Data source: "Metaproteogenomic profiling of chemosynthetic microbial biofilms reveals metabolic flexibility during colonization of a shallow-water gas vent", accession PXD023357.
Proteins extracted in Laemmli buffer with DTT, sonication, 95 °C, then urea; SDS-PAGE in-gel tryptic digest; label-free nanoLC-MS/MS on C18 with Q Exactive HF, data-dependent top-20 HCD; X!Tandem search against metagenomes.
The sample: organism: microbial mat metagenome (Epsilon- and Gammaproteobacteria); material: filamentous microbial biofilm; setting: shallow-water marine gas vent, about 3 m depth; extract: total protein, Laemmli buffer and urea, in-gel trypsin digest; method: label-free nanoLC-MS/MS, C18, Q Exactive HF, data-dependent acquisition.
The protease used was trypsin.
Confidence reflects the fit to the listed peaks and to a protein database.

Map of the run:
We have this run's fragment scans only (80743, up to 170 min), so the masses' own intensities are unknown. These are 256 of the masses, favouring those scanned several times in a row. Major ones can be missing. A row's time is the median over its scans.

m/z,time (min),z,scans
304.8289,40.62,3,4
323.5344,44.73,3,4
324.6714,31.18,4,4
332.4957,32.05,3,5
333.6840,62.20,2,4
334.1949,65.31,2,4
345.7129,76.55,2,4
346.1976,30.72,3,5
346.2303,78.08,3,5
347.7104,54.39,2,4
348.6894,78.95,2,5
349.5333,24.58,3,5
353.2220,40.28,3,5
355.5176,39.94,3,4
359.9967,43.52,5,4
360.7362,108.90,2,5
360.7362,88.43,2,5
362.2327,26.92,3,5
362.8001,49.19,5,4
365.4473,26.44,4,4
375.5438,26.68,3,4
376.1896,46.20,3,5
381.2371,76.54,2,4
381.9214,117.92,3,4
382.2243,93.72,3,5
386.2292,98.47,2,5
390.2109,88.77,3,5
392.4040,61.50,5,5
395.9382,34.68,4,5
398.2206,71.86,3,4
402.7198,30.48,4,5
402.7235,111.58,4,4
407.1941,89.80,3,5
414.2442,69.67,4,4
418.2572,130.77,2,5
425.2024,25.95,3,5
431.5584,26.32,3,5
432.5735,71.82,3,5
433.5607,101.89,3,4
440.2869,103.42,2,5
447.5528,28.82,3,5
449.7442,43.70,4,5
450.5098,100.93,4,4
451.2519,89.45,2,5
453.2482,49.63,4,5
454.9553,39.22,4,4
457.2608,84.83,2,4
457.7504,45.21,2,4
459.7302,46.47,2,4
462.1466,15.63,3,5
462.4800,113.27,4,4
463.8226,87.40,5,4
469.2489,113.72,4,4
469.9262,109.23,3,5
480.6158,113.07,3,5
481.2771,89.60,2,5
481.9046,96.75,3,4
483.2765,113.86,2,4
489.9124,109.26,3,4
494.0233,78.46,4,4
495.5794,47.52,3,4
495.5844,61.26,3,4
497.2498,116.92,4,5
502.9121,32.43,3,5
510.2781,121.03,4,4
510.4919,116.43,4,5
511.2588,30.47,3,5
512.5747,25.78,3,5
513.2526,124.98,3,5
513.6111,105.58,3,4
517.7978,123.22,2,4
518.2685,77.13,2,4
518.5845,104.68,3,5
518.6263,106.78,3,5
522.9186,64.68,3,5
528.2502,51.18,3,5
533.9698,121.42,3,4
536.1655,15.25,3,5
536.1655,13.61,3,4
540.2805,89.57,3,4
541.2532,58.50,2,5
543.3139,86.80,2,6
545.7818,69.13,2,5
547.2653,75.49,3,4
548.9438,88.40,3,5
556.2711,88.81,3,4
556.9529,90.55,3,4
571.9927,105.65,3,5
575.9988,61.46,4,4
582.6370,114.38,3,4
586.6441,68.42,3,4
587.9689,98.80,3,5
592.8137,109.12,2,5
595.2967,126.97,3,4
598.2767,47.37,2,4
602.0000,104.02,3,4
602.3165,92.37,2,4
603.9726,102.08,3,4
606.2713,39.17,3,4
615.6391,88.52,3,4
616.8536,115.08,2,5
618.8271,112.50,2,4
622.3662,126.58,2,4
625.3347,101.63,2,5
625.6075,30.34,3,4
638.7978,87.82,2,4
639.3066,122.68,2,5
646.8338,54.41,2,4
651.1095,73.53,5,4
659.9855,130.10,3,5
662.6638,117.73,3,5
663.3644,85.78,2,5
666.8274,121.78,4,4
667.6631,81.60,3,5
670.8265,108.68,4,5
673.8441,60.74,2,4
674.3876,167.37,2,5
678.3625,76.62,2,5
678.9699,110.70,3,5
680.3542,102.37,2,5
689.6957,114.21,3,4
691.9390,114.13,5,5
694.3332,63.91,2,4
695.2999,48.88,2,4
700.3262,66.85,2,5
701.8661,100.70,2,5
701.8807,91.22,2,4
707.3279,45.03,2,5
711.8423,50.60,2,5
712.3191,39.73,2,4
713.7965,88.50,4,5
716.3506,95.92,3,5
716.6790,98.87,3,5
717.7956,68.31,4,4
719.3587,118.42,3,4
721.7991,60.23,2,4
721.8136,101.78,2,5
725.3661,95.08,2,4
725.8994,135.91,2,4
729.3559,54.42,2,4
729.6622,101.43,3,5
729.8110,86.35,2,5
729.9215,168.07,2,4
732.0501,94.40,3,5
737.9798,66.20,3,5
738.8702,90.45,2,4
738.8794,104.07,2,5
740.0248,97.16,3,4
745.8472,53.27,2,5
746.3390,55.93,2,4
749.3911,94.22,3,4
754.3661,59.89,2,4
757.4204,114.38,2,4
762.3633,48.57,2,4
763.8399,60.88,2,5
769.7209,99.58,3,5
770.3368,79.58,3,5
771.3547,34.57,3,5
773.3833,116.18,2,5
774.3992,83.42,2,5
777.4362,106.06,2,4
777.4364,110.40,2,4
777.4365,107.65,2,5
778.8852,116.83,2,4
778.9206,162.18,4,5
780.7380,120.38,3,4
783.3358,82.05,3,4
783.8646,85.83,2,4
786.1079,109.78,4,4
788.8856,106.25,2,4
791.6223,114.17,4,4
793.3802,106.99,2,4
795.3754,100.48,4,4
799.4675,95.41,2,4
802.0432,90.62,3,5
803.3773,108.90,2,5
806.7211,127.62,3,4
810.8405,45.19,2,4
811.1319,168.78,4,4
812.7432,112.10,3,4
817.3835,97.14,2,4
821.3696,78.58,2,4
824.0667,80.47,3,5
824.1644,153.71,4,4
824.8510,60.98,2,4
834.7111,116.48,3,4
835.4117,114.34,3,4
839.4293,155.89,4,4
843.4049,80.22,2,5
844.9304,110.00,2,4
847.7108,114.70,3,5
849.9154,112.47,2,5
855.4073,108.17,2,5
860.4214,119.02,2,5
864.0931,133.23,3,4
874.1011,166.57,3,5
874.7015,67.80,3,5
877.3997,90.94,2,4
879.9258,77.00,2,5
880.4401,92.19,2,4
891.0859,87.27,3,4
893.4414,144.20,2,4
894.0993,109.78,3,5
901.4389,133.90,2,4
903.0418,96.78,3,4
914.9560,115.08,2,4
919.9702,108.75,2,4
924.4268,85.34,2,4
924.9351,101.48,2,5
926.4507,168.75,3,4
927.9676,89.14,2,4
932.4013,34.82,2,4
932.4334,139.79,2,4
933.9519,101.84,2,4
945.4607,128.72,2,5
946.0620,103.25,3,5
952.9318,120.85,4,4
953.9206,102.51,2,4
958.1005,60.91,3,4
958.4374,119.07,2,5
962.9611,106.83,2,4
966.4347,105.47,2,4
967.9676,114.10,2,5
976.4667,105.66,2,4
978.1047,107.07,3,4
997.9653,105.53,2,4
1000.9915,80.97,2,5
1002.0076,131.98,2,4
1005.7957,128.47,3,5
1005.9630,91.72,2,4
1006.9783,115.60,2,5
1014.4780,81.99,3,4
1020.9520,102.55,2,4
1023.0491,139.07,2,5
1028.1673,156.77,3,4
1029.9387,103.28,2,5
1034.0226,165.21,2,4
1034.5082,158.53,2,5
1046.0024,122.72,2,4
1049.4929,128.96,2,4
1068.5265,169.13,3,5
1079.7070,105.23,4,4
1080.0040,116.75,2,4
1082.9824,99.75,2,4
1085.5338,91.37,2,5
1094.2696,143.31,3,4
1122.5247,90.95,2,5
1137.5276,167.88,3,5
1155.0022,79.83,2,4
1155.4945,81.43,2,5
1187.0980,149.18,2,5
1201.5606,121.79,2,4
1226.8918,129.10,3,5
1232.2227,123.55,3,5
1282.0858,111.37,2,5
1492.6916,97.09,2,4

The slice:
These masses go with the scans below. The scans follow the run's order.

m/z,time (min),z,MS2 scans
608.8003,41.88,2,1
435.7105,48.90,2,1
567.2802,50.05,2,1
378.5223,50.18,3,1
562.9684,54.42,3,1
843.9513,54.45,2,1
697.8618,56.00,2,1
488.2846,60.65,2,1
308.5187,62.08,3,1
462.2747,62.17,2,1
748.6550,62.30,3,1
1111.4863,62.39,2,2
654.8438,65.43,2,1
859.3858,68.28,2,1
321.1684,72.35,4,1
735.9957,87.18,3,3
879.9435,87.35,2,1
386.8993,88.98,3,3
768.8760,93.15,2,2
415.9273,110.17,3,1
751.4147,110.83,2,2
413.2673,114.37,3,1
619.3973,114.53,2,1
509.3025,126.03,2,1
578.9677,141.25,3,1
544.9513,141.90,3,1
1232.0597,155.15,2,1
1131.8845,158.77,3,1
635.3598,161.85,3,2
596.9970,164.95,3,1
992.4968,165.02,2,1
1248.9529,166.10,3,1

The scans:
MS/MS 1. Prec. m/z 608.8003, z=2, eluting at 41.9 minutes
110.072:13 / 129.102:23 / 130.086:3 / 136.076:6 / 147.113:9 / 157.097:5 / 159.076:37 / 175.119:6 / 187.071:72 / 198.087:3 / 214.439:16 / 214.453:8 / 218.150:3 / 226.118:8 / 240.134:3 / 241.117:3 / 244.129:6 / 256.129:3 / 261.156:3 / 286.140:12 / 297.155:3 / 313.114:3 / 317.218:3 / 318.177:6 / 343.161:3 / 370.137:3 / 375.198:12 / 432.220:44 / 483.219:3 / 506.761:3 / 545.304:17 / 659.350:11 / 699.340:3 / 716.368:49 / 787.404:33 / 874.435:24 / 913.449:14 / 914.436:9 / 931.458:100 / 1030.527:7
Peptide: DAVGSAGNLGGGNK
Conf.: near certain
Assignments: 147.11 [y_1]; 261.16 [y_2]; 318.18 [y_3]; 375.20 [y_4]; 432.22 [y_5]; 545.30 [y_6]; 659.35 [y_7]; 716.37 [y_8]; 787.40 [y_9]; 874.44 [y_10]; 931.46 [y_11]; 1030.53 [y_12]; 187.07 [b_2]; 286.14 [b_3]; 343.16 [b_4]; 129.10 [y_1-H2O]; 130.09 [y_1-NH3]; 244.13 [y_2-NH3]; 699.34 [y_8-NH3]; 913.45 [y_11-H2O]; 914.44 [y_11-NH3]; 506.76 [y_12-H2O(2+)]; 483.22 [b_6-H2O]; 159.08 [a_2]; 157.10 [VG internal]

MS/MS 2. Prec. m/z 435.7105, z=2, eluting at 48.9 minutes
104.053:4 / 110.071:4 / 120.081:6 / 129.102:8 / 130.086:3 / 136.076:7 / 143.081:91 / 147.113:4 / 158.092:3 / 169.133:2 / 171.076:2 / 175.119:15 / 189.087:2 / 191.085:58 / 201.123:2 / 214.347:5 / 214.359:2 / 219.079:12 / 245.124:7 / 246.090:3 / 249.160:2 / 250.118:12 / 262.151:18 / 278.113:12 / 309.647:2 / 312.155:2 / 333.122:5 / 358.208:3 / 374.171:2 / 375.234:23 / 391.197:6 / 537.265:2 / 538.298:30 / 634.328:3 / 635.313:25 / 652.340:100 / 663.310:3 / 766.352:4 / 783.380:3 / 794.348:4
Peptide: SMNYISR
Conf.: near certain
Assignments: 175.12 [y_1]; 262.15 [y_2]; 375.23 [y_3]; 538.30 [y_4]; 652.34 [y_5]; 783.38 [y_6]; 219.08 [b_2]; 333.12 [b_3]; 158.09 [y_1-NH3]; 245.12 [y_2-NH3]; 358.21 [y_3-NH3]; 634.33 [y_5-H2O]; 635.31 [y_5-NH3]; 766.35 [y_6-NH3]; 191.09 [a_2]; 201.12 [IS internal]; 246.09 [MN internal]; 250.12 [NY-CO internal]; 278.11 [NY internal]; 391.20 [NYI internal]; 104.05 [M immonium]; 136.08 [Y immonium]

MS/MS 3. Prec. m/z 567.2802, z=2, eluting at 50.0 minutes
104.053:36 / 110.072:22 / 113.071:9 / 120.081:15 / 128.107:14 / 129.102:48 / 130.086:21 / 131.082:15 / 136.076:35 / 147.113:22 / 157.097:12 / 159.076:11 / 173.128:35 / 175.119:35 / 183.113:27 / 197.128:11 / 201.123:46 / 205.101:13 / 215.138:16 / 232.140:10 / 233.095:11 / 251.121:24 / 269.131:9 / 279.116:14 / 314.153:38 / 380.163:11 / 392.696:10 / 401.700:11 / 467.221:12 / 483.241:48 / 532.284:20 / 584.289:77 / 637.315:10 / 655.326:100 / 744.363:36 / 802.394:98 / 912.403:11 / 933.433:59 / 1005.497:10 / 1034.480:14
Peptide: VTMFATGGHGR
Conf.: near certain
Assignments: 175.12 [y_1]; 232.14 [y_2]; 483.24 [y_5]; 584.29 [y_6]; 655.33 [y_7]; 802.39 [y_8]; 401.70 [y_8(2+)]; 933.43 [y_9]; 467.22 [y_9(2+)]; 1034.48 [y_10]; 201.12 [b_2]; 637.32 [y_7-H2O]; 392.70 [y_8-H2O(2+)]; 183.11 [b_2-H2O]; 314.15 [b_3-H2O]; 173.13 [a_2]; 131.08 [TG-CO internal]; 159.08 [TG internal]; 205.10 [TM-CO internal]; 233.10 [TM internal]; 251.12 [MF-CO internal]; 279.12 [MF internal]; 380.16 [TMF internal]; 104.05 [M immonium]; 110.07 [H immonium]; 120.08 [F immonium]

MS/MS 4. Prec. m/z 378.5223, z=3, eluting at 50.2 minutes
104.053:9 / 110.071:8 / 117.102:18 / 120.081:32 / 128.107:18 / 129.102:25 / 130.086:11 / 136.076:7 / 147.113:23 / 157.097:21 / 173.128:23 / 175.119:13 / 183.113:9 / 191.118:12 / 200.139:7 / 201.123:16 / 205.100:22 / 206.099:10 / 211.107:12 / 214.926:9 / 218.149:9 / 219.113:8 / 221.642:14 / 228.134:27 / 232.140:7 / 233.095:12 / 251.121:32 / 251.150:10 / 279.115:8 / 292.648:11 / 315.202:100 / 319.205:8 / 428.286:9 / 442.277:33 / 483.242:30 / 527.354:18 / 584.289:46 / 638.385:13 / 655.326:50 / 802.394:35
Same neutral mass as scan 3, in a different charge state and at about the same time. Recurring here: that scan's b_2, y_1, y_2, y_5, y_6, y_7 and y_8.
Peptide: VTMFATGGHGR
Conf.: near certain
Assignments: 175.12 [y_1]; 232.14 [y_2]; 483.24 [y_5]; 584.29 [y_6]; 292.65 [y_6(2+)]; 655.33 [y_7]; 802.39 [y_8]; 201.12 [b_2]; 205.10 [y_4-NH3(2+)]; 183.11 [b_2-H2O]; 173.13 [a_2]; 104.05 [M immonium]; 110.07 [H immonium]; 120.08 [F immonium]

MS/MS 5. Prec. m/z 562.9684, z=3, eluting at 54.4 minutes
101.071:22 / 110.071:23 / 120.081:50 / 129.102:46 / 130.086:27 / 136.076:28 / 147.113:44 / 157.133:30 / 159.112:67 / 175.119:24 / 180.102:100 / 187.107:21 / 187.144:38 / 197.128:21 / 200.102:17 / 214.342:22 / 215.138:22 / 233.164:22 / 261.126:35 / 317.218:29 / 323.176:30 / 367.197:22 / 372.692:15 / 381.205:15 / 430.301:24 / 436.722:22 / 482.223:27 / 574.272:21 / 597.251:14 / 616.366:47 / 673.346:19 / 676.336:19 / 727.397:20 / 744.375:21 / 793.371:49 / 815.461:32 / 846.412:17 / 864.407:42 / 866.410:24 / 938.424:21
Peptide: LGHHEVAQAQGEIGIK
Conf.: near certain
Assignments: 147.11 [y_1]; 317.22 [y_3]; 159.11 [y_3(2+)]; 430.30 [y_4]; 616.37 [y_6]; 815.46 [y_8]; 574.27 [b_5]; 673.35 [b_6]; 744.38 [b_7]; 372.69 [b_7(2+)]; 436.72 [b_8(2+)]; 129.10 [y_1-H2O]; 130.09 [y_1-NH3]; 727.40 [y_7-NH3]; 101.07 [Q immonium]; 110.07 [H immonium]

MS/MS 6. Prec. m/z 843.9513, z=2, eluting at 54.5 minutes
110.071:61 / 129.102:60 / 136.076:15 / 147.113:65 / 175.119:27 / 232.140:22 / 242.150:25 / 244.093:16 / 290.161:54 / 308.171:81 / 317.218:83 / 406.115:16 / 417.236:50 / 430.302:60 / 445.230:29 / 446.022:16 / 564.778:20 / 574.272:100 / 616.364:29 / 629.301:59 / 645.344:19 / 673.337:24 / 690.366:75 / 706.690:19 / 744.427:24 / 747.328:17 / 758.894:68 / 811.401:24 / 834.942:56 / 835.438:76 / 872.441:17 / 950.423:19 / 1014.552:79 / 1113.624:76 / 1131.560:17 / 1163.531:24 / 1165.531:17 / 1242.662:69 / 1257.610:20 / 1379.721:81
The same neutral mass as scan 5, at another charge and at about the same time. Shared peaks include that scan's b_5, b_6, y_1, y_3, y_4 and y_6.
Peptide: LGHHEVAQAQGEIGIK
Conf.: near certain
Assignments: 147.11 [y_1]; 317.22 [y_3]; 430.30 [y_4]; 616.36 [y_6]; 744.43 [y_7]; 1014.55 [y_10]; 1113.62 [y_11]; 1242.66 [y_12]; 1379.72 [y_13]; 690.37 [y_13(2+)]; 758.89 [y_14(2+)]; 308.17 [b_3]; 445.23 [b_4]; 574.27 [b_5]; 673.34 [b_6]; 872.44 [b_8]; 564.78 [b_11(2+)]; 1257.61 [b_12]; 629.30 [b_12(2+)]; 129.10 [y_1-H2O]; 290.16 [b_3-H2O]; 417.24 [a_4]; 645.34 [a_6]; 834.94 [prec-H2O(2+)]; 835.44 [prec-NH3(2+)]; 110.07 [H immonium]

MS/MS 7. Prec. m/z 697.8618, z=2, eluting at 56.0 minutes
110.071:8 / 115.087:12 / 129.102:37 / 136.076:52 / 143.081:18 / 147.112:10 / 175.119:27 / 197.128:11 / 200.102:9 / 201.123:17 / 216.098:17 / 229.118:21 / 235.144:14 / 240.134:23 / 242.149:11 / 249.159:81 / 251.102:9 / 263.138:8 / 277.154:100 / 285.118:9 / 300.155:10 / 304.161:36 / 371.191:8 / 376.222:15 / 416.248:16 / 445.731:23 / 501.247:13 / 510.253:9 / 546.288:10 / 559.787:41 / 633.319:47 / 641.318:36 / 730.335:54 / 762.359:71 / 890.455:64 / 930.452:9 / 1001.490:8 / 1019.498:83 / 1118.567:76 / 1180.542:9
Peptide: LYVEKESLEER
Conf.: near certain
Assignments: 175.12 [y_1]; 304.16 [y_2]; 546.29 [y_4]; 633.32 [y_5]; 762.36 [y_6]; 890.46 [y_7]; 445.73 [y_7(2+)]; 1019.50 [y_8]; 510.25 [y_8(2+)]; 1118.57 [y_9]; 559.79 [y_9(2+)]; 641.32 [y_10(2+)]; 277.15 [b_2]; 376.22 [b_3]; 1001.49 [y_8-H2O]; 501.25 [y_8-H2O(2+)]; 249.16 [a_2]; 201.12 [SL internal]; 229.12 [VE internal]; 235.14 [YV-CO internal]; 263.14 [YV internal]; 136.08 [Y immonium]

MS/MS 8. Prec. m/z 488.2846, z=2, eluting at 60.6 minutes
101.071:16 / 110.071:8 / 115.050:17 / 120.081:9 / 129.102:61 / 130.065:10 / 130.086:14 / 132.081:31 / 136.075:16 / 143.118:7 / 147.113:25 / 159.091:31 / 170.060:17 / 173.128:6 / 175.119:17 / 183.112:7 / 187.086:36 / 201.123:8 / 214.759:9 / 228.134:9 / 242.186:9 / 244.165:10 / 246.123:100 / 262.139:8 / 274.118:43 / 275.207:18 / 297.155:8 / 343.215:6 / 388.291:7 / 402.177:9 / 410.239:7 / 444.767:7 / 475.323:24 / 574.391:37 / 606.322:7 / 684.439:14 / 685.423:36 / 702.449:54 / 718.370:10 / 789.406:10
Peptide: SWQVKISK
Conf.: very likely
Assignments: 147.11 [y_1]; 475.32 [y_4]; 574.39 [y_5]; 702.45 [y_6]; 444.77 [y_7(2+)]; 274.12 [b_2]; 402.18 [b_3]; 129.10 [y_1-H2O]; 130.09 [y_1-NH3]; 684.44 [y_6-H2O]; 685.42 [y_6-NH3]; 343.22 [y_6-NH3(2+)]; 246.12 [a_2]; 173.13 [IS-CO internal]; 183.11 [IS-H2O internal]; 201.12 [IS internal]; 228.13 [QV internal]; 242.19 [KI internal]; 101.07 [Q immonium]; 159.09 [W immonium]

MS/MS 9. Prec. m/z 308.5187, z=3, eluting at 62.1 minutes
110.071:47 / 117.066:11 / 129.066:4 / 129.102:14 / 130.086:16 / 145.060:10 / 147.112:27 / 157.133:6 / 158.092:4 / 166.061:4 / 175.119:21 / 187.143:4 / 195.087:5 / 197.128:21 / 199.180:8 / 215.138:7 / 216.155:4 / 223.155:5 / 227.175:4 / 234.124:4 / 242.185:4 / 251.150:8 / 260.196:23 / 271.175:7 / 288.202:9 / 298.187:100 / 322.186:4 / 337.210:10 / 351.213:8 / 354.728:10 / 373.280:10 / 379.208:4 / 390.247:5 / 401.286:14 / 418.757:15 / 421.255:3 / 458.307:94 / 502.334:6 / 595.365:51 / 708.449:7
Peptide: SGALHGLLR
Conf.: near certain
Assignments: 175.12 [y_1]; 288.20 [y_2]; 401.29 [y_3]; 458.31 [y_4]; 595.37 [y_5]; 298.19 [y_5(2+)]; 708.45 [y_6]; 354.73 [y_6(2+)]; 390.25 [y_7(2+)]; 418.76 [y_8(2+)]; 145.06 [b_2]; 158.09 [y_1-NH3]; 271.18 [y_2-NH3]; 117.07 [a_2]; 129.07 [GA internal]; 195.09 [HG internal]; 199.18 [LL-CO internal]; 223.16 [LH-CO internal]; 227.18 [LL internal]; 251.15 [LH internal]; 322.19 [ALH internal]; 379.21 [GALH internal]; 421.26 [LHGL internal]; 110.07 [H immonium]

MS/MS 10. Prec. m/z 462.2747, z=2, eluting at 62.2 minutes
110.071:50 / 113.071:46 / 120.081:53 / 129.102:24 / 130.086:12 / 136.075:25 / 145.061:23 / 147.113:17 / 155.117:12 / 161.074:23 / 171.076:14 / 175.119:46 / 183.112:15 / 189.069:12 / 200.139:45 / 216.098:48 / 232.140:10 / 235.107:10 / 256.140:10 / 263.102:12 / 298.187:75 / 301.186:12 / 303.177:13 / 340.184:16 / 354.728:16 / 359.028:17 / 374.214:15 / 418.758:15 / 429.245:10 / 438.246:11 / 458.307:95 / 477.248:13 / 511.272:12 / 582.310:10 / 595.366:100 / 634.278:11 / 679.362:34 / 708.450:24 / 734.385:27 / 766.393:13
The same neutral mass as scan 9, in a different charge state and at about the same time. The peaks in common include that scan's b_2, y_1, y_4, y_5, y_5(2+), y_6, y_6(2+) and y_8(2+).
Peptide: SGALHGLLR
Conf.: near certain
Assignments: 175.12 [y_1]; 458.31 [y_4]; 595.37 [y_5]; 298.19 [y_5(2+)]; 708.45 [y_6]; 354.73 [y_6(2+)]; 418.76 [y_8(2+)]; 145.06 [b_2]; 216.10 [b_3]; 110.07 [H immonium]

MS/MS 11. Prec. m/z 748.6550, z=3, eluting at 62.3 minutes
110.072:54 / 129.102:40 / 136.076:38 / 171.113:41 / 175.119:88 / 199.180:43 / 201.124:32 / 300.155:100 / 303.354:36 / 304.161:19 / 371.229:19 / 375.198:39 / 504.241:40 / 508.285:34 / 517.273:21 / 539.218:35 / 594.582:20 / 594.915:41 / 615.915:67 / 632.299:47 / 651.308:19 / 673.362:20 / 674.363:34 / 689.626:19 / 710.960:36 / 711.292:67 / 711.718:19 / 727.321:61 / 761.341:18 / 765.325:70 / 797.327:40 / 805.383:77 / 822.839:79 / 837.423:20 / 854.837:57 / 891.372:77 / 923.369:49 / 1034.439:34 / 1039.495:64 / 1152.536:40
Peptide: IGEVHDGAATTDFM(+15.99)EQEAER + a sodium ion in place of a proton (+21.982 Da) (site open)
Conf.: very likely
Assignments: 175.12 [y_1]; 304.16 [y_2]; 375.20 [y_3]; 504.24 [y_4]; 632.30 [y_5]; 539.22 [y_8(2+)]; 797.33 [y_14(2+)]; 854.84 [y_15(2+)]; 923.37 [y_16(2+)]; 710.96 [y_19(3+)]; 171.11 [b_2]; 300.16 [b_3]; 651.31 [b_6]; 765.33 [y_14-CH4SO(2+)]; 822.84 [y_15-CH4SO(2+)]; 891.37 [y_16-CH4SO(2+)]; 727.32 [prec-CH4SO(3+)]; 110.07 [H immonium]; 711.29 [y_19(3+) M+1]

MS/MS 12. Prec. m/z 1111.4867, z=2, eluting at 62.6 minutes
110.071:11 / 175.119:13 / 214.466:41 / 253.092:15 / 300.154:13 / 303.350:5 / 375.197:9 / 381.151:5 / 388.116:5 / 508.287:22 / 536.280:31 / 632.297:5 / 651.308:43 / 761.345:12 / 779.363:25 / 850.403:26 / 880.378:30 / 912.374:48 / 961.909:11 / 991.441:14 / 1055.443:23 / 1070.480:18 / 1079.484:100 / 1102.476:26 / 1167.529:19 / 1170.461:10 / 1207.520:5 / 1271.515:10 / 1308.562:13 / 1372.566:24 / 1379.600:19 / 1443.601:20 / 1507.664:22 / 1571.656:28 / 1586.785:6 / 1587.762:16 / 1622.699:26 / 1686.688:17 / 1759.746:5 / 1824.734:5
Compared with scan 11, the neutral mass is about 21.98 Da lighter. The peaks in common include scan 11's b_3, b_6, y_1, y_3 and y_5. Shifted by that mass, divided by the ion's charge: that scan's y_16(2+) to 912.37.
Peptide: IGEVHDGAATTDFM(+15.99)EQEAER
Conf.: near certain
Assignments: 175.12 [y_1]; 375.20 [y_3]; 632.30 [y_5]; 761.35 [y_6]; 1055.44 [y_8]; 1170.46 [y_9]; 1271.52 [y_10]; 1372.57 [y_11]; 1443.60 [y_12]; 1571.66 [y_14]; 1686.69 [y_15]; 912.37 [y_16(2+)]; 961.91 [y_17(2+)]; 300.15 [b_3]; 536.28 [b_5]; 651.31 [b_6]; 779.36 [b_8]; 850.40 [b_9]; 1167.53 [b_12]; 991.44 [y_8-CH4SO]; 1207.52 [y_10-CH4SO]; 1308.56 [y_11-CH4SO]; 1379.60 [y_12-CH4SO]; 1507.66 [y_14-CH4SO]; 1759.75 [y_16-CH4SO]; 880.38 [y_16-CH4SO(2+)]; 508.29 [a_5]; 1079.48 [prec-CH4SO(2+)]; 1102.48 [prec-H2O(2+)]; 253.09 [HD internal]; 381.15 [HDGA internal]; 110.07 [H immonium]

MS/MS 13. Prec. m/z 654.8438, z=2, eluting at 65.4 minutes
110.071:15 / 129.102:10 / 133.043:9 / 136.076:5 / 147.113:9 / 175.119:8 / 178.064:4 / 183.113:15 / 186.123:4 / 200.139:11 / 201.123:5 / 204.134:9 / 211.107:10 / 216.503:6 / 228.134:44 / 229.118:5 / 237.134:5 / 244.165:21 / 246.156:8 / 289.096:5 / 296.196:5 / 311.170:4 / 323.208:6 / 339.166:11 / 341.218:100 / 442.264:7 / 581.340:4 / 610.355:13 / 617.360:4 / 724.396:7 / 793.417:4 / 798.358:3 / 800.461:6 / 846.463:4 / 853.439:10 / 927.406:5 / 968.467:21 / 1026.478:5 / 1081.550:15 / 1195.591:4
Peptide: LNIDENPATPPK
Conf.: near certain
Assignments: 147.11 [y_1]; 244.17 [y_2]; 442.26 [y_4]; 610.36 [y_6]; 724.40 [y_7]; 853.44 [y_8]; 1081.55 [y_10]; 1195.59 [y_11]; 228.13 [b_2]; 341.22 [b_3]; 968.47 [b_9]; 129.10 [y_1-H2O]; 211.11 [b_2-NH3]; 323.21 [b_3-H2O]; 200.14 [a_2]; 201.12 [ID-CO internal]; 229.12 [ID internal]

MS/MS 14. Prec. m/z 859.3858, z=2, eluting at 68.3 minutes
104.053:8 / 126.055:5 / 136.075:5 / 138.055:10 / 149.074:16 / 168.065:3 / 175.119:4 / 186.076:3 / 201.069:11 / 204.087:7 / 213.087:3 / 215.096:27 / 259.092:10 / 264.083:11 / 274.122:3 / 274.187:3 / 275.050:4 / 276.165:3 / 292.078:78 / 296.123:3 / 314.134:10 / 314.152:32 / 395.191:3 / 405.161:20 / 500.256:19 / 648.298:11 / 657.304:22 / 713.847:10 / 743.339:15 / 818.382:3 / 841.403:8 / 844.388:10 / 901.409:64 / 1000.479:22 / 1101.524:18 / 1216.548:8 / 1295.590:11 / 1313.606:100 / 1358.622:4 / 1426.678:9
Peptide: MC(+57.02)LPDTVGTGADSHTR
Conf.: near certain
Assignments: 175.12 [y_1]; 276.17 [y_2]; 500.26 [y_4]; 743.34 [y_7]; 844.39 [y_8]; 901.41 [y_9]; 1000.48 [y_10]; 1101.52 [y_11]; 1216.55 [y_12]; 1313.61 [y_13]; 657.30 [y_13(2+)]; 1426.68 [y_14]; 713.85 [y_14(2+)]; 292.08 [b_2]; 405.16 [b_3]; 1295.59 [y_13-H2O]; 648.30 [y_13-H2O(2+)]; 264.08 [a_2]; 213.09 [PD internal]; 274.12 [C(+57.02)L internal]; 296.12 [PDT-H2O internal]; 314.13 [PDT internal]; 104.05 [M immonium]

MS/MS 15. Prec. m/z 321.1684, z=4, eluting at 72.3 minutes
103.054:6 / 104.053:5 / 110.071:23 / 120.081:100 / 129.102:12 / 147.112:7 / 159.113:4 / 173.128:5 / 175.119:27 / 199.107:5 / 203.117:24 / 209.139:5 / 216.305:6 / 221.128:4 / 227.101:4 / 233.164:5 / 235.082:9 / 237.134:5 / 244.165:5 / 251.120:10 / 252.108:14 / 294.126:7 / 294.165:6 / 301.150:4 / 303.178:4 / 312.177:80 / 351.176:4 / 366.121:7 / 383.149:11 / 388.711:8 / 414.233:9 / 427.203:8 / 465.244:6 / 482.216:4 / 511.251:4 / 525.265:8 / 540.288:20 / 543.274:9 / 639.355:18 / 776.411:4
Peptide: IFMNHVLDHR
Conf.: near certain
Assignments: 175.12 [y_1]; 312.18 [y_2]; 427.20 [y_3]; 540.29 [y_4]; 639.36 [y_5]; 776.41 [y_6]; 388.71 [y_6(2+)]; 511.25 [y_8(2+)]; 294.17 [y_2-H2O]; 233.16 [a_2]; 209.14 [HV-CO internal]; 237.13 [HV internal]; 252.11 [NH internal]; 351.18 [NHV internal]; 383.15 [MNH internal]; 465.24 [HVLD internal]; 482.22 [MNHV internal]; 104.05 [M immonium]; 110.07 [H immonium]; 120.08 [F immonium]

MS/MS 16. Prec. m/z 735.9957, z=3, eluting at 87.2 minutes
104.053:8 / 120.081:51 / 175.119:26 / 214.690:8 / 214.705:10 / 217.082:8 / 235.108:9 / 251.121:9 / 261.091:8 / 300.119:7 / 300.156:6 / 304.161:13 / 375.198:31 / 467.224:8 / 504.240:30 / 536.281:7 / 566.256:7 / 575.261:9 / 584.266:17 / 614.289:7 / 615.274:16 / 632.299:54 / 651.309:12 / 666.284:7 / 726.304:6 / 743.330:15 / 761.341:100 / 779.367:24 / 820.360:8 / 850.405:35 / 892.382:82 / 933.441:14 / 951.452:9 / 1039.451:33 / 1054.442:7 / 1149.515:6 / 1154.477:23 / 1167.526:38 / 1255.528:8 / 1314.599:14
Against scan 12, the neutral mass is about 15.99 Da lighter. Shared peaks include scan 12's b_6, b_8, b_9, b_12, y_1, y_3, y_5 and y_6. Moved by the same mass: that scan's y_8 to 1039.45, y_9 to 1154.48, y_10 to 1255.53.
Peptide: IGEVHDGAATTDFMEQEAER
Conf.: near certain
Assignments: 175.12 [y_1]; 304.16 [y_2]; 375.20 [y_3]; 504.24 [y_4]; 632.30 [y_5]; 761.34 [y_6]; 892.38 [y_7]; 1039.45 [y_8]; 1154.48 [y_9]; 1255.53 [y_10]; 300.16 [b_3]; 536.28 [b_5]; 651.31 [b_6]; 779.37 [b_8]; 850.41 [b_9]; 951.45 [b_10]; 1167.53 [b_12]; 584.27 [b_12(2+)]; 1314.60 [b_13]; 614.29 [y_5-H2O]; 615.27 [y_5-NH3]; 743.33 [y_6-H2O]; 933.44 [b_10-H2O]; 467.22 [b_10-H2O(2+)]; 1149.52 [b_12-H2O]; 575.26 [b_12-H2O(2+)]; 217.08 [TD internal]; 261.09 [ME internal]; 104.05 [M immonium]; 120.08 [F immonium]

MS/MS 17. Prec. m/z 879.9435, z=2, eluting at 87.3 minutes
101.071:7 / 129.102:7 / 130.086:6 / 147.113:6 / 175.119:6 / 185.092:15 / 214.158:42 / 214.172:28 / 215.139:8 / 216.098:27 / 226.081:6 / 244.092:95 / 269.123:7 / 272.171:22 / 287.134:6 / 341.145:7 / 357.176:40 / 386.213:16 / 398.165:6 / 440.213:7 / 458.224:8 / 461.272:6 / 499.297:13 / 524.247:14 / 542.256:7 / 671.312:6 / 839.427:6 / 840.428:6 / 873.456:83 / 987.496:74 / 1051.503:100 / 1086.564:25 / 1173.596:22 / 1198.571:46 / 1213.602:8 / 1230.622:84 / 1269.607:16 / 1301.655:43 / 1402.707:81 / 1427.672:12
Peptide: NEITAGSVNPNYINPR
Conf.: near certain
Assignments: 175.12 [y_1]; 272.17 [y_2]; 386.21 [y_3]; 499.30 [y_4]; 873.46 [y_7]; 987.50 [y_8]; 1086.56 [y_9]; 1173.60 [y_10]; 1230.62 [y_11]; 1301.66 [y_12]; 1402.71 [y_13]; 244.09 [b_2]; 357.18 [b_3]; 458.22 [b_4]; 1213.60 [y_11-NH3]; 226.08 [b_2-H2O]; 440.21 [b_4-H2O]; 216.10 [a_2]; 215.14 [IT internal]

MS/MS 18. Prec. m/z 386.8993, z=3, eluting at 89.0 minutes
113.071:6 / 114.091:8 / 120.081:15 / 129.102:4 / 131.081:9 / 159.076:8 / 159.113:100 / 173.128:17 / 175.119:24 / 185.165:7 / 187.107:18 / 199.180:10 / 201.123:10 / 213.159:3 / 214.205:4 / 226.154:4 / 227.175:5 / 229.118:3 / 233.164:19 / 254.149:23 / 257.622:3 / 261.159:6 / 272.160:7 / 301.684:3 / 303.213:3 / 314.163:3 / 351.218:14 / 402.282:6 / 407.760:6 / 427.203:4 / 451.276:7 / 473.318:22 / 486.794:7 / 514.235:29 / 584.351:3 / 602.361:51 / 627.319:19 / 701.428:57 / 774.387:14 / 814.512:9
Peptide: SVASIVEAVKR
Conf.: near certain
Assignments: 175.12 [y_1]; 303.21 [y_2]; 402.28 [y_3]; 473.32 [y_4]; 602.36 [y_5]; 301.68 [y_5(2+)]; 701.43 [y_6]; 351.22 [y_6(2+)]; 814.51 [y_7]; 407.76 [y_7(2+)]; 451.28 [y_8(2+)]; 486.79 [y_9(2+)]; 187.11 [b_2]; 584.35 [y_5-H2O]; 159.11 [a_2]; 131.08 [AS-CO internal]; 159.08 [AS internal]; 173.13 [SI-CO internal]; 185.17 [IV-CO internal]; 201.12 [SI internal]; 213.16 [IV internal]; 229.12 [VE internal]; 254.15 [ASI-H2O internal]; 272.16 [ASI internal]

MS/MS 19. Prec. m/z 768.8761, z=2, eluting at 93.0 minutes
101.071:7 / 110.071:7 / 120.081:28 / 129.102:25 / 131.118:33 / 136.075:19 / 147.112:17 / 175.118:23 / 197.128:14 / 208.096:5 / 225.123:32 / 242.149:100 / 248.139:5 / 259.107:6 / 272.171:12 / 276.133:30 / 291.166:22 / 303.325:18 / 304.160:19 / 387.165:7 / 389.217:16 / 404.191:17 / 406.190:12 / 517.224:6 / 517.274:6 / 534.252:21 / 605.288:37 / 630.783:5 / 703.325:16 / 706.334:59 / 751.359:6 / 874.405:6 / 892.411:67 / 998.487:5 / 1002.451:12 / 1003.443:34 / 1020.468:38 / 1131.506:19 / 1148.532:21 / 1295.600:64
Peptide: LQFQQWTAQDGSK
Conf.: near certain
Assignments: 147.11 [y_1]; 291.17 [y_3]; 406.19 [y_4]; 534.25 [y_5]; 605.29 [y_6]; 706.33 [y_7]; 892.41 [y_8]; 1020.47 [y_9]; 1148.53 [y_10]; 1295.60 [y_11]; 242.15 [b_2]; 389.22 [b_3]; 517.27 [b_4]; 129.10 [y_1-H2O]; 517.22 [y_5-NH3]; 874.41 [y_8-H2O]; 1002.45 [y_9-H2O]; 1003.44 [y_9-NH3]; 1131.51 [y_10-NH3]; 703.33 [y_12-H2O(2+)]; 225.12 [b_2-NH3]; 248.14 [QF-CO internal]; 276.13 [QF internal]; 404.19 [QFQ internal]; 101.07 [Q immonium]; 120.08 [F immonium]

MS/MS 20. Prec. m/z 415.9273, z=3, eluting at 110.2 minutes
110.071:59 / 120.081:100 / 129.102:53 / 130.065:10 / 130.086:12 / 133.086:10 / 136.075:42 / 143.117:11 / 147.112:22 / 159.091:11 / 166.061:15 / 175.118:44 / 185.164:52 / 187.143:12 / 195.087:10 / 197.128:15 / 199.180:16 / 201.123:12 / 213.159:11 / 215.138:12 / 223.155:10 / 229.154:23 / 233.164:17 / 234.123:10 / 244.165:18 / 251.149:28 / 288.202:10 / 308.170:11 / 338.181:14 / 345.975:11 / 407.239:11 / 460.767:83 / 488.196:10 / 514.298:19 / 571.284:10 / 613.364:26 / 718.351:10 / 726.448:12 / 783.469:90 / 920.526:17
Peptide: LVIHGLVERPL
Conf.: near certain
Assignments: 229.15 [y_2]; 514.30 [y_4]; 613.36 [y_5]; 726.45 [y_6]; 783.47 [y_7]; 920.53 [y_8]; 460.77 [y_8(2+)]; 213.16 [b_2]; 185.16 [a_2]; 195.09 [HG internal]; 223.16 [IH-CO internal]; 251.15 [IH internal]; 308.17 [IHG internal]; 407.24 [VIHG internal]; 110.07 [H immonium]

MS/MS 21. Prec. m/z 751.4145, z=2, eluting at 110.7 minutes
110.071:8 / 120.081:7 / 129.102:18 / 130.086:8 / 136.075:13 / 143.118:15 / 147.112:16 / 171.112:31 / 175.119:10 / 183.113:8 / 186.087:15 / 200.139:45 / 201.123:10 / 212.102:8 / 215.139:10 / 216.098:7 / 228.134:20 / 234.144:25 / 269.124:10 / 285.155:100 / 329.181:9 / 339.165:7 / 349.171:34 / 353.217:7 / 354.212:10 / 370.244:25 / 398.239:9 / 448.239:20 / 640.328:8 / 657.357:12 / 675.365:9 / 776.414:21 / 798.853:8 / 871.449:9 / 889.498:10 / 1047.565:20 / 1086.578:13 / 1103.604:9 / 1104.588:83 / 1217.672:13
Peptide: VANIGGTITNIVN(+0.98)SK
Conf.: near certain
Assignments: 147.11 [y_1]; 234.14 [y_2]; 349.17 [y_3]; 448.24 [y_4]; 675.37 [y_6]; 776.41 [y_7]; 889.50 [y_8]; 1047.57 [y_10]; 1104.59 [y_11]; 1217.67 [y_12]; 171.11 [b_2]; 285.16 [b_3]; 398.24 [b_4]; 129.10 [y_1-H2O]; 130.09 [y_1-NH3]; 657.36 [y_6-H2O]; 1086.58 [y_11-H2O]; 143.12 [a_2]; 370.24 [a_4]; 186.09 [AN internal]; 200.14 [NI-CO internal]; 215.14 [TI internal]; 216.10 [TN internal]; 228.13 [NI internal]; 329.18 [ITN internal]

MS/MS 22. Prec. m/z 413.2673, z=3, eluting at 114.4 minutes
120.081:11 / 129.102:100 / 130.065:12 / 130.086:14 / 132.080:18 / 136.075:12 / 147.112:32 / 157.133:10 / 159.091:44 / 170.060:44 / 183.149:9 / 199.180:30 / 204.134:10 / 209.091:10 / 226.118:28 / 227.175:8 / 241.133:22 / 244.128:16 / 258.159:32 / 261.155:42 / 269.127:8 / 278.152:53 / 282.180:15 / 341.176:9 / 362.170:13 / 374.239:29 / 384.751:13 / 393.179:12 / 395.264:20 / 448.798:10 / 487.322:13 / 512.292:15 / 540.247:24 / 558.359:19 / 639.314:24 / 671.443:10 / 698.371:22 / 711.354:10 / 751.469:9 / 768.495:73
Peptide: ILDKPLALIGGK
Conf.: near certain
Assignments: 147.11 [y_1]; 204.13 [y_2]; 261.16 [y_3]; 374.24 [y_4]; 487.32 [y_5]; 558.36 [y_6]; 671.44 [y_7]; 768.50 [y_8]; 384.75 [y_8(2+)]; 448.80 [y_9(2+)]; 227.18 [b_2]; 751.47 [b_7]; 129.10 [y_1-H2O]; 130.09 [y_1-NH3]; 244.13 [y_3-NH3]; 199.18 [a_2]; 282.18 [PLA internal]; 395.26 [PLAL internal]

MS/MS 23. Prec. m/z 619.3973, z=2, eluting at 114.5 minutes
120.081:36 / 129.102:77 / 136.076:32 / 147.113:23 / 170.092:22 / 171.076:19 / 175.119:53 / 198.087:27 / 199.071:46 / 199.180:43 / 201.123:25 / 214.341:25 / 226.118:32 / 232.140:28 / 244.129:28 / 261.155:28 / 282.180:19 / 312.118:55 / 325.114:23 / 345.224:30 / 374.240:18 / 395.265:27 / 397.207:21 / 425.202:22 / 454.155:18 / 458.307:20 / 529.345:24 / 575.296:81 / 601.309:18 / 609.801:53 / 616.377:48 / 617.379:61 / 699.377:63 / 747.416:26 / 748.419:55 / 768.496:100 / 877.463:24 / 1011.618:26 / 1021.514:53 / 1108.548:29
The same neutral mass as scan 22, at another charge and at about the same time. The peaks in common include that scan's y_1, y_3, y_4 and y_8.
Peptide: ILDKPLALIGGK
Conf.: very likely
Assignments: 147.11 [y_1]; 261.16 [y_3]; 374.24 [y_4]; 768.50 [y_8]; 1011.62 [y_10]; 129.10 [y_1-H2O]; 244.13 [y_3-NH3]; 199.18 [a_2]

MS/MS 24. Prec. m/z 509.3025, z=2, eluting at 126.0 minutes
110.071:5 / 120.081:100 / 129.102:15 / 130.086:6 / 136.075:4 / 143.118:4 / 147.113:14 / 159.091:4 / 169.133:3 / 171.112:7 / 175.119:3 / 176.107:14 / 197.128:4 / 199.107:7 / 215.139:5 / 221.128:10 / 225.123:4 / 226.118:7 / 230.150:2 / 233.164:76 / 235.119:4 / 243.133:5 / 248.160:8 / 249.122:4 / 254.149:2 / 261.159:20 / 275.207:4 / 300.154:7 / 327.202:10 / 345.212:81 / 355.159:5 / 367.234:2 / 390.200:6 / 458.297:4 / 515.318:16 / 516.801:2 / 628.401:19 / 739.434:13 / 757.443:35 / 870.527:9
Peptide: FLELGLPTK
Conf.: near certain
Assignments: 147.11 [y_1]; 248.16 [y_2]; 345.21 [y_3]; 458.30 [y_4]; 515.32 [y_5]; 628.40 [y_6]; 757.44 [y_7]; 870.53 [y_8]; 261.16 [b_2]; 390.20 [b_3]; 129.10 [y_1-H2O]; 130.09 [y_1-NH3]; 230.15 [y_2-H2O]; 327.20 [y_3-H2O]; 739.43 [y_7-H2O]; 233.16 [a_2]; 143.12 [LG-CO internal]; 171.11 [LG internal]; 199.11 [PT internal]; 215.14 [LE-CO internal]; 225.12 [LE-H2O internal]; 243.13 [LE internal]; 300.15 [ELG internal]; 120.08 [F immonium]

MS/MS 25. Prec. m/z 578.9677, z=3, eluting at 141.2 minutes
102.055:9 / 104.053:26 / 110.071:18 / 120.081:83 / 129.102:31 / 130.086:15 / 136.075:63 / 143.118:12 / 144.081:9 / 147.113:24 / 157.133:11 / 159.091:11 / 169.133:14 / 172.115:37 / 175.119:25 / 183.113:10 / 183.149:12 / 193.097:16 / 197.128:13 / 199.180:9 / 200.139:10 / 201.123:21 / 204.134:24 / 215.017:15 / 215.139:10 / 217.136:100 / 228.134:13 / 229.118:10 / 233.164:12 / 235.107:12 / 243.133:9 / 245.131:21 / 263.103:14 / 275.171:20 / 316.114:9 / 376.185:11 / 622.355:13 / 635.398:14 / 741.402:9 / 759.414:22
Peptide: MLFDIENLHYAIAGK
Conf.: very likely
Assignments: 147.11 [y_1]; 204.13 [y_2]; 275.17 [y_3]; 622.36 [y_6]; 759.41 [y_7]; 245.13 [b_2]; 129.10 [y_1-H2O]; 130.09 [y_1-NH3]; 217.14 [a_2]; 200.14 [NL-CO internal]; 201.12 [DI-CO internal]; 215.14 [IE-CO internal]; 228.13 [NL internal]; 229.12 [DI internal]; 235.11 [YA internal]; 243.13 [IE internal]; 263.10 [FD internal]; 376.19 [LFD internal]; 102.06 [E immonium]; 104.05 [M immonium]; 110.07 [H immonium]; 120.08 [F immonium]; 136.08 [Y immonium]

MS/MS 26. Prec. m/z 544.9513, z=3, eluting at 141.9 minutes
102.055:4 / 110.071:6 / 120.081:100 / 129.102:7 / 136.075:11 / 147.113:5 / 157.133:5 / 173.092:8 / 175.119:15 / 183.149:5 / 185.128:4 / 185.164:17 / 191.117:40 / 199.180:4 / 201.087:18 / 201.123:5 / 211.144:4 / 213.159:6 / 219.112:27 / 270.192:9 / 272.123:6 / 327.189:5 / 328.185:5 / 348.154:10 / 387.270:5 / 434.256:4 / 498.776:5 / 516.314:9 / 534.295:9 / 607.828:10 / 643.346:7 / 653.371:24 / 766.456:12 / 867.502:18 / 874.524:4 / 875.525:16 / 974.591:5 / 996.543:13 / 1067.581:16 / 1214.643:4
Peptide: FAEAFAETLHEIVR
Conf.: near certain
Assignments: 175.12 [y_1]; 387.27 [y_3]; 516.31 [y_4]; 653.37 [y_5]; 327.19 [y_5(2+)]; 766.46 [y_6]; 867.50 [y_7]; 434.26 [y_7(2+)]; 996.54 [y_8]; 498.78 [y_8(2+)]; 1067.58 [y_9]; 534.30 [y_9(2+)]; 1214.64 [y_10]; 607.83 [y_10(2+)]; 643.35 [y_11(2+)]; 219.11 [b_2]; 348.15 [b_3]; 191.12 [a_2]; 173.09 [AE-CO internal]; 185.16 [IV-CO internal]; 201.09 [AE internal]; 213.16 [IV internal]; 272.12 [AEA internal]; 102.06 [E immonium]; 110.07 [H immonium]; 120.08 [F immonium]

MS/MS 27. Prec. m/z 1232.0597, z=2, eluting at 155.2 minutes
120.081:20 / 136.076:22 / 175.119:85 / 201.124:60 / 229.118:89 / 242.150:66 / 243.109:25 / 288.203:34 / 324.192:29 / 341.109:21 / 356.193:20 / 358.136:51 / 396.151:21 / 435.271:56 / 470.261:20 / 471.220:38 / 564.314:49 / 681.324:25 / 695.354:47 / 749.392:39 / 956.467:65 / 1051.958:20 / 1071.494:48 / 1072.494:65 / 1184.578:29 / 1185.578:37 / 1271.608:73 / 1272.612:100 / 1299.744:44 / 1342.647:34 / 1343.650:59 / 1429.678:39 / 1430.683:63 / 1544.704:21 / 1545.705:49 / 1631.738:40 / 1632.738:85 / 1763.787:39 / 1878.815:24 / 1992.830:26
Peptide: NVIQNDM(+15.99)SDSASLDNFMEFLR selected as M+1
Conf.: very likely
Assignments: 175.12 [y_1]; 288.20 [y_2]; 435.27 [y_3]; 564.31 [y_4]; 695.35 [y_5]; 956.47 [y_7]; 1071.49 [y_8]; 1184.58 [y_9]; 1271.61 [y_10]; 1342.65 [y_11]; 1429.68 [y_12]; 1544.70 [y_13]; 1631.74 [y_14]; 356.19 [IQN internal]; 358.14 [QND internal]; 471.22 [IQND internal]; 120.08 [F immonium]; 1072.49 [y_8 M+1]; 1185.58 [y_9 M+1]; 1272.61 [y_10 M+1]; 1343.65 [y_11 M+1]; 1430.68 [y_12 M+1]; 1545.71 [y_13 M+1]; 1632.74 [y_14 M+1]

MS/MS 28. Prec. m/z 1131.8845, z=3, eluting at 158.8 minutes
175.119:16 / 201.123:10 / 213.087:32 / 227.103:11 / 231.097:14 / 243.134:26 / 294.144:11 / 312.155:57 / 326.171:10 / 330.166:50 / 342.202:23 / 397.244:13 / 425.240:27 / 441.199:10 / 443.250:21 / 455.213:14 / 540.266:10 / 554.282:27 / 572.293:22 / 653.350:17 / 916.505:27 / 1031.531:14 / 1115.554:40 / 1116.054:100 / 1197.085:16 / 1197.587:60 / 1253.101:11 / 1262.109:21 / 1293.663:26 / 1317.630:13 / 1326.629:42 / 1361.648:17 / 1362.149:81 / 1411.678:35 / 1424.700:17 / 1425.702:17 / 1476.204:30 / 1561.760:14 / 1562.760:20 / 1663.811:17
Peptide: ETVIEVAEEYPEVELTHMYVDNAAMQLIR selected as M+1
Conf.: very likely
Assignments: 175.12 [y_1]; 916.51 [y_8]; 1031.53 [y_9]; 1293.66 [y_11]; 1424.70 [y_12]; 1561.76 [y_13]; 1115.55 [y_19(2+)]; 1197.09 [y_20(2+)]; 1361.65 [y_23(2+)]; 231.10 [b_2]; 330.17 [b_3]; 443.25 [b_4]; 572.29 [b_5]; 1253.10 [y_21-NH3(2+)]; 213.09 [b_2-H2O]; 312.16 [b_3-H2O]; 425.24 [b_4-H2O]; 554.28 [b_5-H2O]; 653.35 [b_6-H2O]; 201.12 [TV internal]; 227.10 [PE internal]; 243.13 [IE internal]; 326.17 [PEV internal]; 342.20 [VIE internal]; 455.21 [PEVE internal]; 1116.05 [y_19(2+) M+1]; 1197.59 [y_20(2+) M+1]; 1362.15 [y_23(2+) M+1]; 1425.70 [y_12 M+1]; 1562.76 [y_13 M+1]

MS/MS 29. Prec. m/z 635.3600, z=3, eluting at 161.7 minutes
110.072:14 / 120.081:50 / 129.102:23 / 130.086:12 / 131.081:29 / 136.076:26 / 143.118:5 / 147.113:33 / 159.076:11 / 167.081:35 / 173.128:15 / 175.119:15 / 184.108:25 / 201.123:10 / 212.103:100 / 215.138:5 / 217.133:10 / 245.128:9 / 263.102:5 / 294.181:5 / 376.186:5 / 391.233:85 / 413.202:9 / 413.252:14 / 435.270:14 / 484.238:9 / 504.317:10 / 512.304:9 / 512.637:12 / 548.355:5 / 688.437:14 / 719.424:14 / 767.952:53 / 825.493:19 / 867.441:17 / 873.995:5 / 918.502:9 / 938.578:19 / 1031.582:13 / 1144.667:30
Peptide: SAPNPSVEAILHALIPFK
Conf.: toss-up
Could also be: SAPNPSVEAILHAIIPFK, toss-up
Assignments for the first candidate: 147.11 [y_1]; 294.18 [y_2]; 391.23 [y_3]; 504.32 [y_4]; 688.44 [y_6]; 825.49 [y_7]; 413.25 [y_7(2+)]; 938.58 [y_8]; 719.42 [y_13(2+)]; 767.95 [y_14(2+)]; 159.08 [b_2]; 129.10 [y_1-H2O]; 130.09 [y_1-NH3]; 131.08 [a_2]; 184.11 [PN-CO internal]; 212.10 [PN internal]; 217.13 [PF-CO internal]; 245.13 [PF internal]; 413.20 [PSVE internal]; 435.27 [AILH internal]; 484.24 [PSVEA internal]; 110.07 [H immonium]; 120.08 [F immonium]

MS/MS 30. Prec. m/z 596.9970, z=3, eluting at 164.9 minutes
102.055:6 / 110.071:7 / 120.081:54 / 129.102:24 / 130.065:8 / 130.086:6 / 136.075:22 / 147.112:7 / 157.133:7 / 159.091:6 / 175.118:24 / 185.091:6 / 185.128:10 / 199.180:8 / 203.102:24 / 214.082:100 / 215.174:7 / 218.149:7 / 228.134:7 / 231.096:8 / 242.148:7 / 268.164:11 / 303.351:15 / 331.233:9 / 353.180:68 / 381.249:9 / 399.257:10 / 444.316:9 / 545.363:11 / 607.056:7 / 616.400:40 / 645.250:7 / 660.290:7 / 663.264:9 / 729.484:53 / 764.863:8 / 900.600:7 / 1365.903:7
Peptide: TEETMALNGLIATILAK
Conf.: near certain
Assignments: 147.11 [y_1]; 218.15 [y_2]; 331.23 [y_3]; 444.32 [y_4]; 545.36 [y_5]; 616.40 [y_6]; 729.48 [y_7]; 231.10 [b_2]; 663.26 [b_6]; 129.10 [y_1-H2O]; 130.09 [y_1-NH3]; 645.25 [b_6-H2O]; 203.10 [a_2]; 399.26 [LIAT internal]; 102.06 [E immonium]

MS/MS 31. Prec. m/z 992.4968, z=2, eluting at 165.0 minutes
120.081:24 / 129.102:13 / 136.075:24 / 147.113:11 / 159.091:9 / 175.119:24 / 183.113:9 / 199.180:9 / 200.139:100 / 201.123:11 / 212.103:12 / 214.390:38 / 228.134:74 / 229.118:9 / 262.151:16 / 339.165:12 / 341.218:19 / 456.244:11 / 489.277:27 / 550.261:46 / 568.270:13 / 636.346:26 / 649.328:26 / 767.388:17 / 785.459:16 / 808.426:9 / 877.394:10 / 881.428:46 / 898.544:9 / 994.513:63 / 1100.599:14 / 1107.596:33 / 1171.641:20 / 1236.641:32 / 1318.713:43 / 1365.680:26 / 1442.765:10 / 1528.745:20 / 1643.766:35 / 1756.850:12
Peptide: NIIDYEEILNMFGGISR
Conf.: near certain
Assignments: 175.12 [y_1]; 262.15 [y_2]; 489.28 [y_5]; 636.35 [y_6]; 767.39 [y_7]; 881.43 [y_8]; 994.51 [y_9]; 1107.60 [y_10]; 1236.64 [y_11]; 1365.68 [y_12]; 1528.75 [y_13]; 1643.77 [y_14]; 1756.85 [y_15]; 228.13 [b_2]; 341.22 [b_3]; 456.24 [b_4]; 877.39 [b_7]; 200.14 [a_2]; 183.11 [IS-H2O internal]; 201.12 [IS internal]; 229.12 [ID internal]; 120.08 [F immonium]; 136.08 [Y immonium]

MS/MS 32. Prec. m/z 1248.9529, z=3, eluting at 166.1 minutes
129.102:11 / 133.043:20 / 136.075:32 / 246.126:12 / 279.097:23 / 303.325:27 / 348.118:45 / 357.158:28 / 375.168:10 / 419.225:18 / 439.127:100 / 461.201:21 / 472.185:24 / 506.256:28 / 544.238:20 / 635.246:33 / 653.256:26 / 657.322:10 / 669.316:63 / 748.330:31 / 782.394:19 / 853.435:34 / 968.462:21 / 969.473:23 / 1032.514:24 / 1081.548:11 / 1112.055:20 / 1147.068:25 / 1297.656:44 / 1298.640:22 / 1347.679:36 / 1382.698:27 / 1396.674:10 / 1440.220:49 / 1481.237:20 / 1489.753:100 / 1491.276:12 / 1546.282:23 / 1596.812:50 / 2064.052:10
Peptide: no peptide assigned

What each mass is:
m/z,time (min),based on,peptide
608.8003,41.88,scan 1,DAVGSAGNLGGGNK
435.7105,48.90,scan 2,SMNYISR
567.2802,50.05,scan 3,VTMFATGGHGR
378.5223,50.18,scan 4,VTMFATGGHGR
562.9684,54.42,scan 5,LGHHEVAQAQGEIGIK
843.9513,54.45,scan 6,LGHHEVAQAQGEIGIK
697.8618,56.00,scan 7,LYVEKESLEER
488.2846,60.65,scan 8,SWQVKISK
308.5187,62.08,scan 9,SGALHGLLR
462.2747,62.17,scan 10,SGALHGLLR
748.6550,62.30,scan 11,"IGEVHDGAATTDFM(+15.99)EQEAER, carrying a sodium ion in place of a proton (+21.982 Da) at an undetermined site"
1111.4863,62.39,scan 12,IGEVHDGAATTDFM(+15.99)EQEAER
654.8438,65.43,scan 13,LNIDENPATPPK
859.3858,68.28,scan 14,MC(+57.02)LPDTVGTGADSHTR
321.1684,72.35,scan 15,IFMNHVLDHR
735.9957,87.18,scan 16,IGEVHDGAATTDFMEQEAER
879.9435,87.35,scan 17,NEITAGSVNPNYINPR
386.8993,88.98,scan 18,SVASIVEAVKR
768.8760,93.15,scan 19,LQFQQWTAQDGSK
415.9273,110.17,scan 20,LVIHGLVERPL
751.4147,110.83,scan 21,VANIGGTITNIVN(+0.98)SK
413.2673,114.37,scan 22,ILDKPLALIGGK
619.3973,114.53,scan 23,ILDKPLALIGGK
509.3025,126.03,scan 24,FLELGLPTK
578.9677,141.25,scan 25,MLFDIENLHYAIAGK
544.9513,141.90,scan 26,FAEAFAETLHEIVR
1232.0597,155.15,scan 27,NVIQNDM(+15.99)SDSASLDNFMEFLR selected as M+1
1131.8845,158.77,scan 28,ETVIEVAEEYPEVELTHMYVDNAAMQLIR selected as M+1
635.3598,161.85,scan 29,SAPNPSVEAILHALIPFK (I or L uncertain)
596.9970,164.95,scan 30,TEETMALNGLIATILAK
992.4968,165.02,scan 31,NIIDYEEILNMFGGISR
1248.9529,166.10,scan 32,unassigned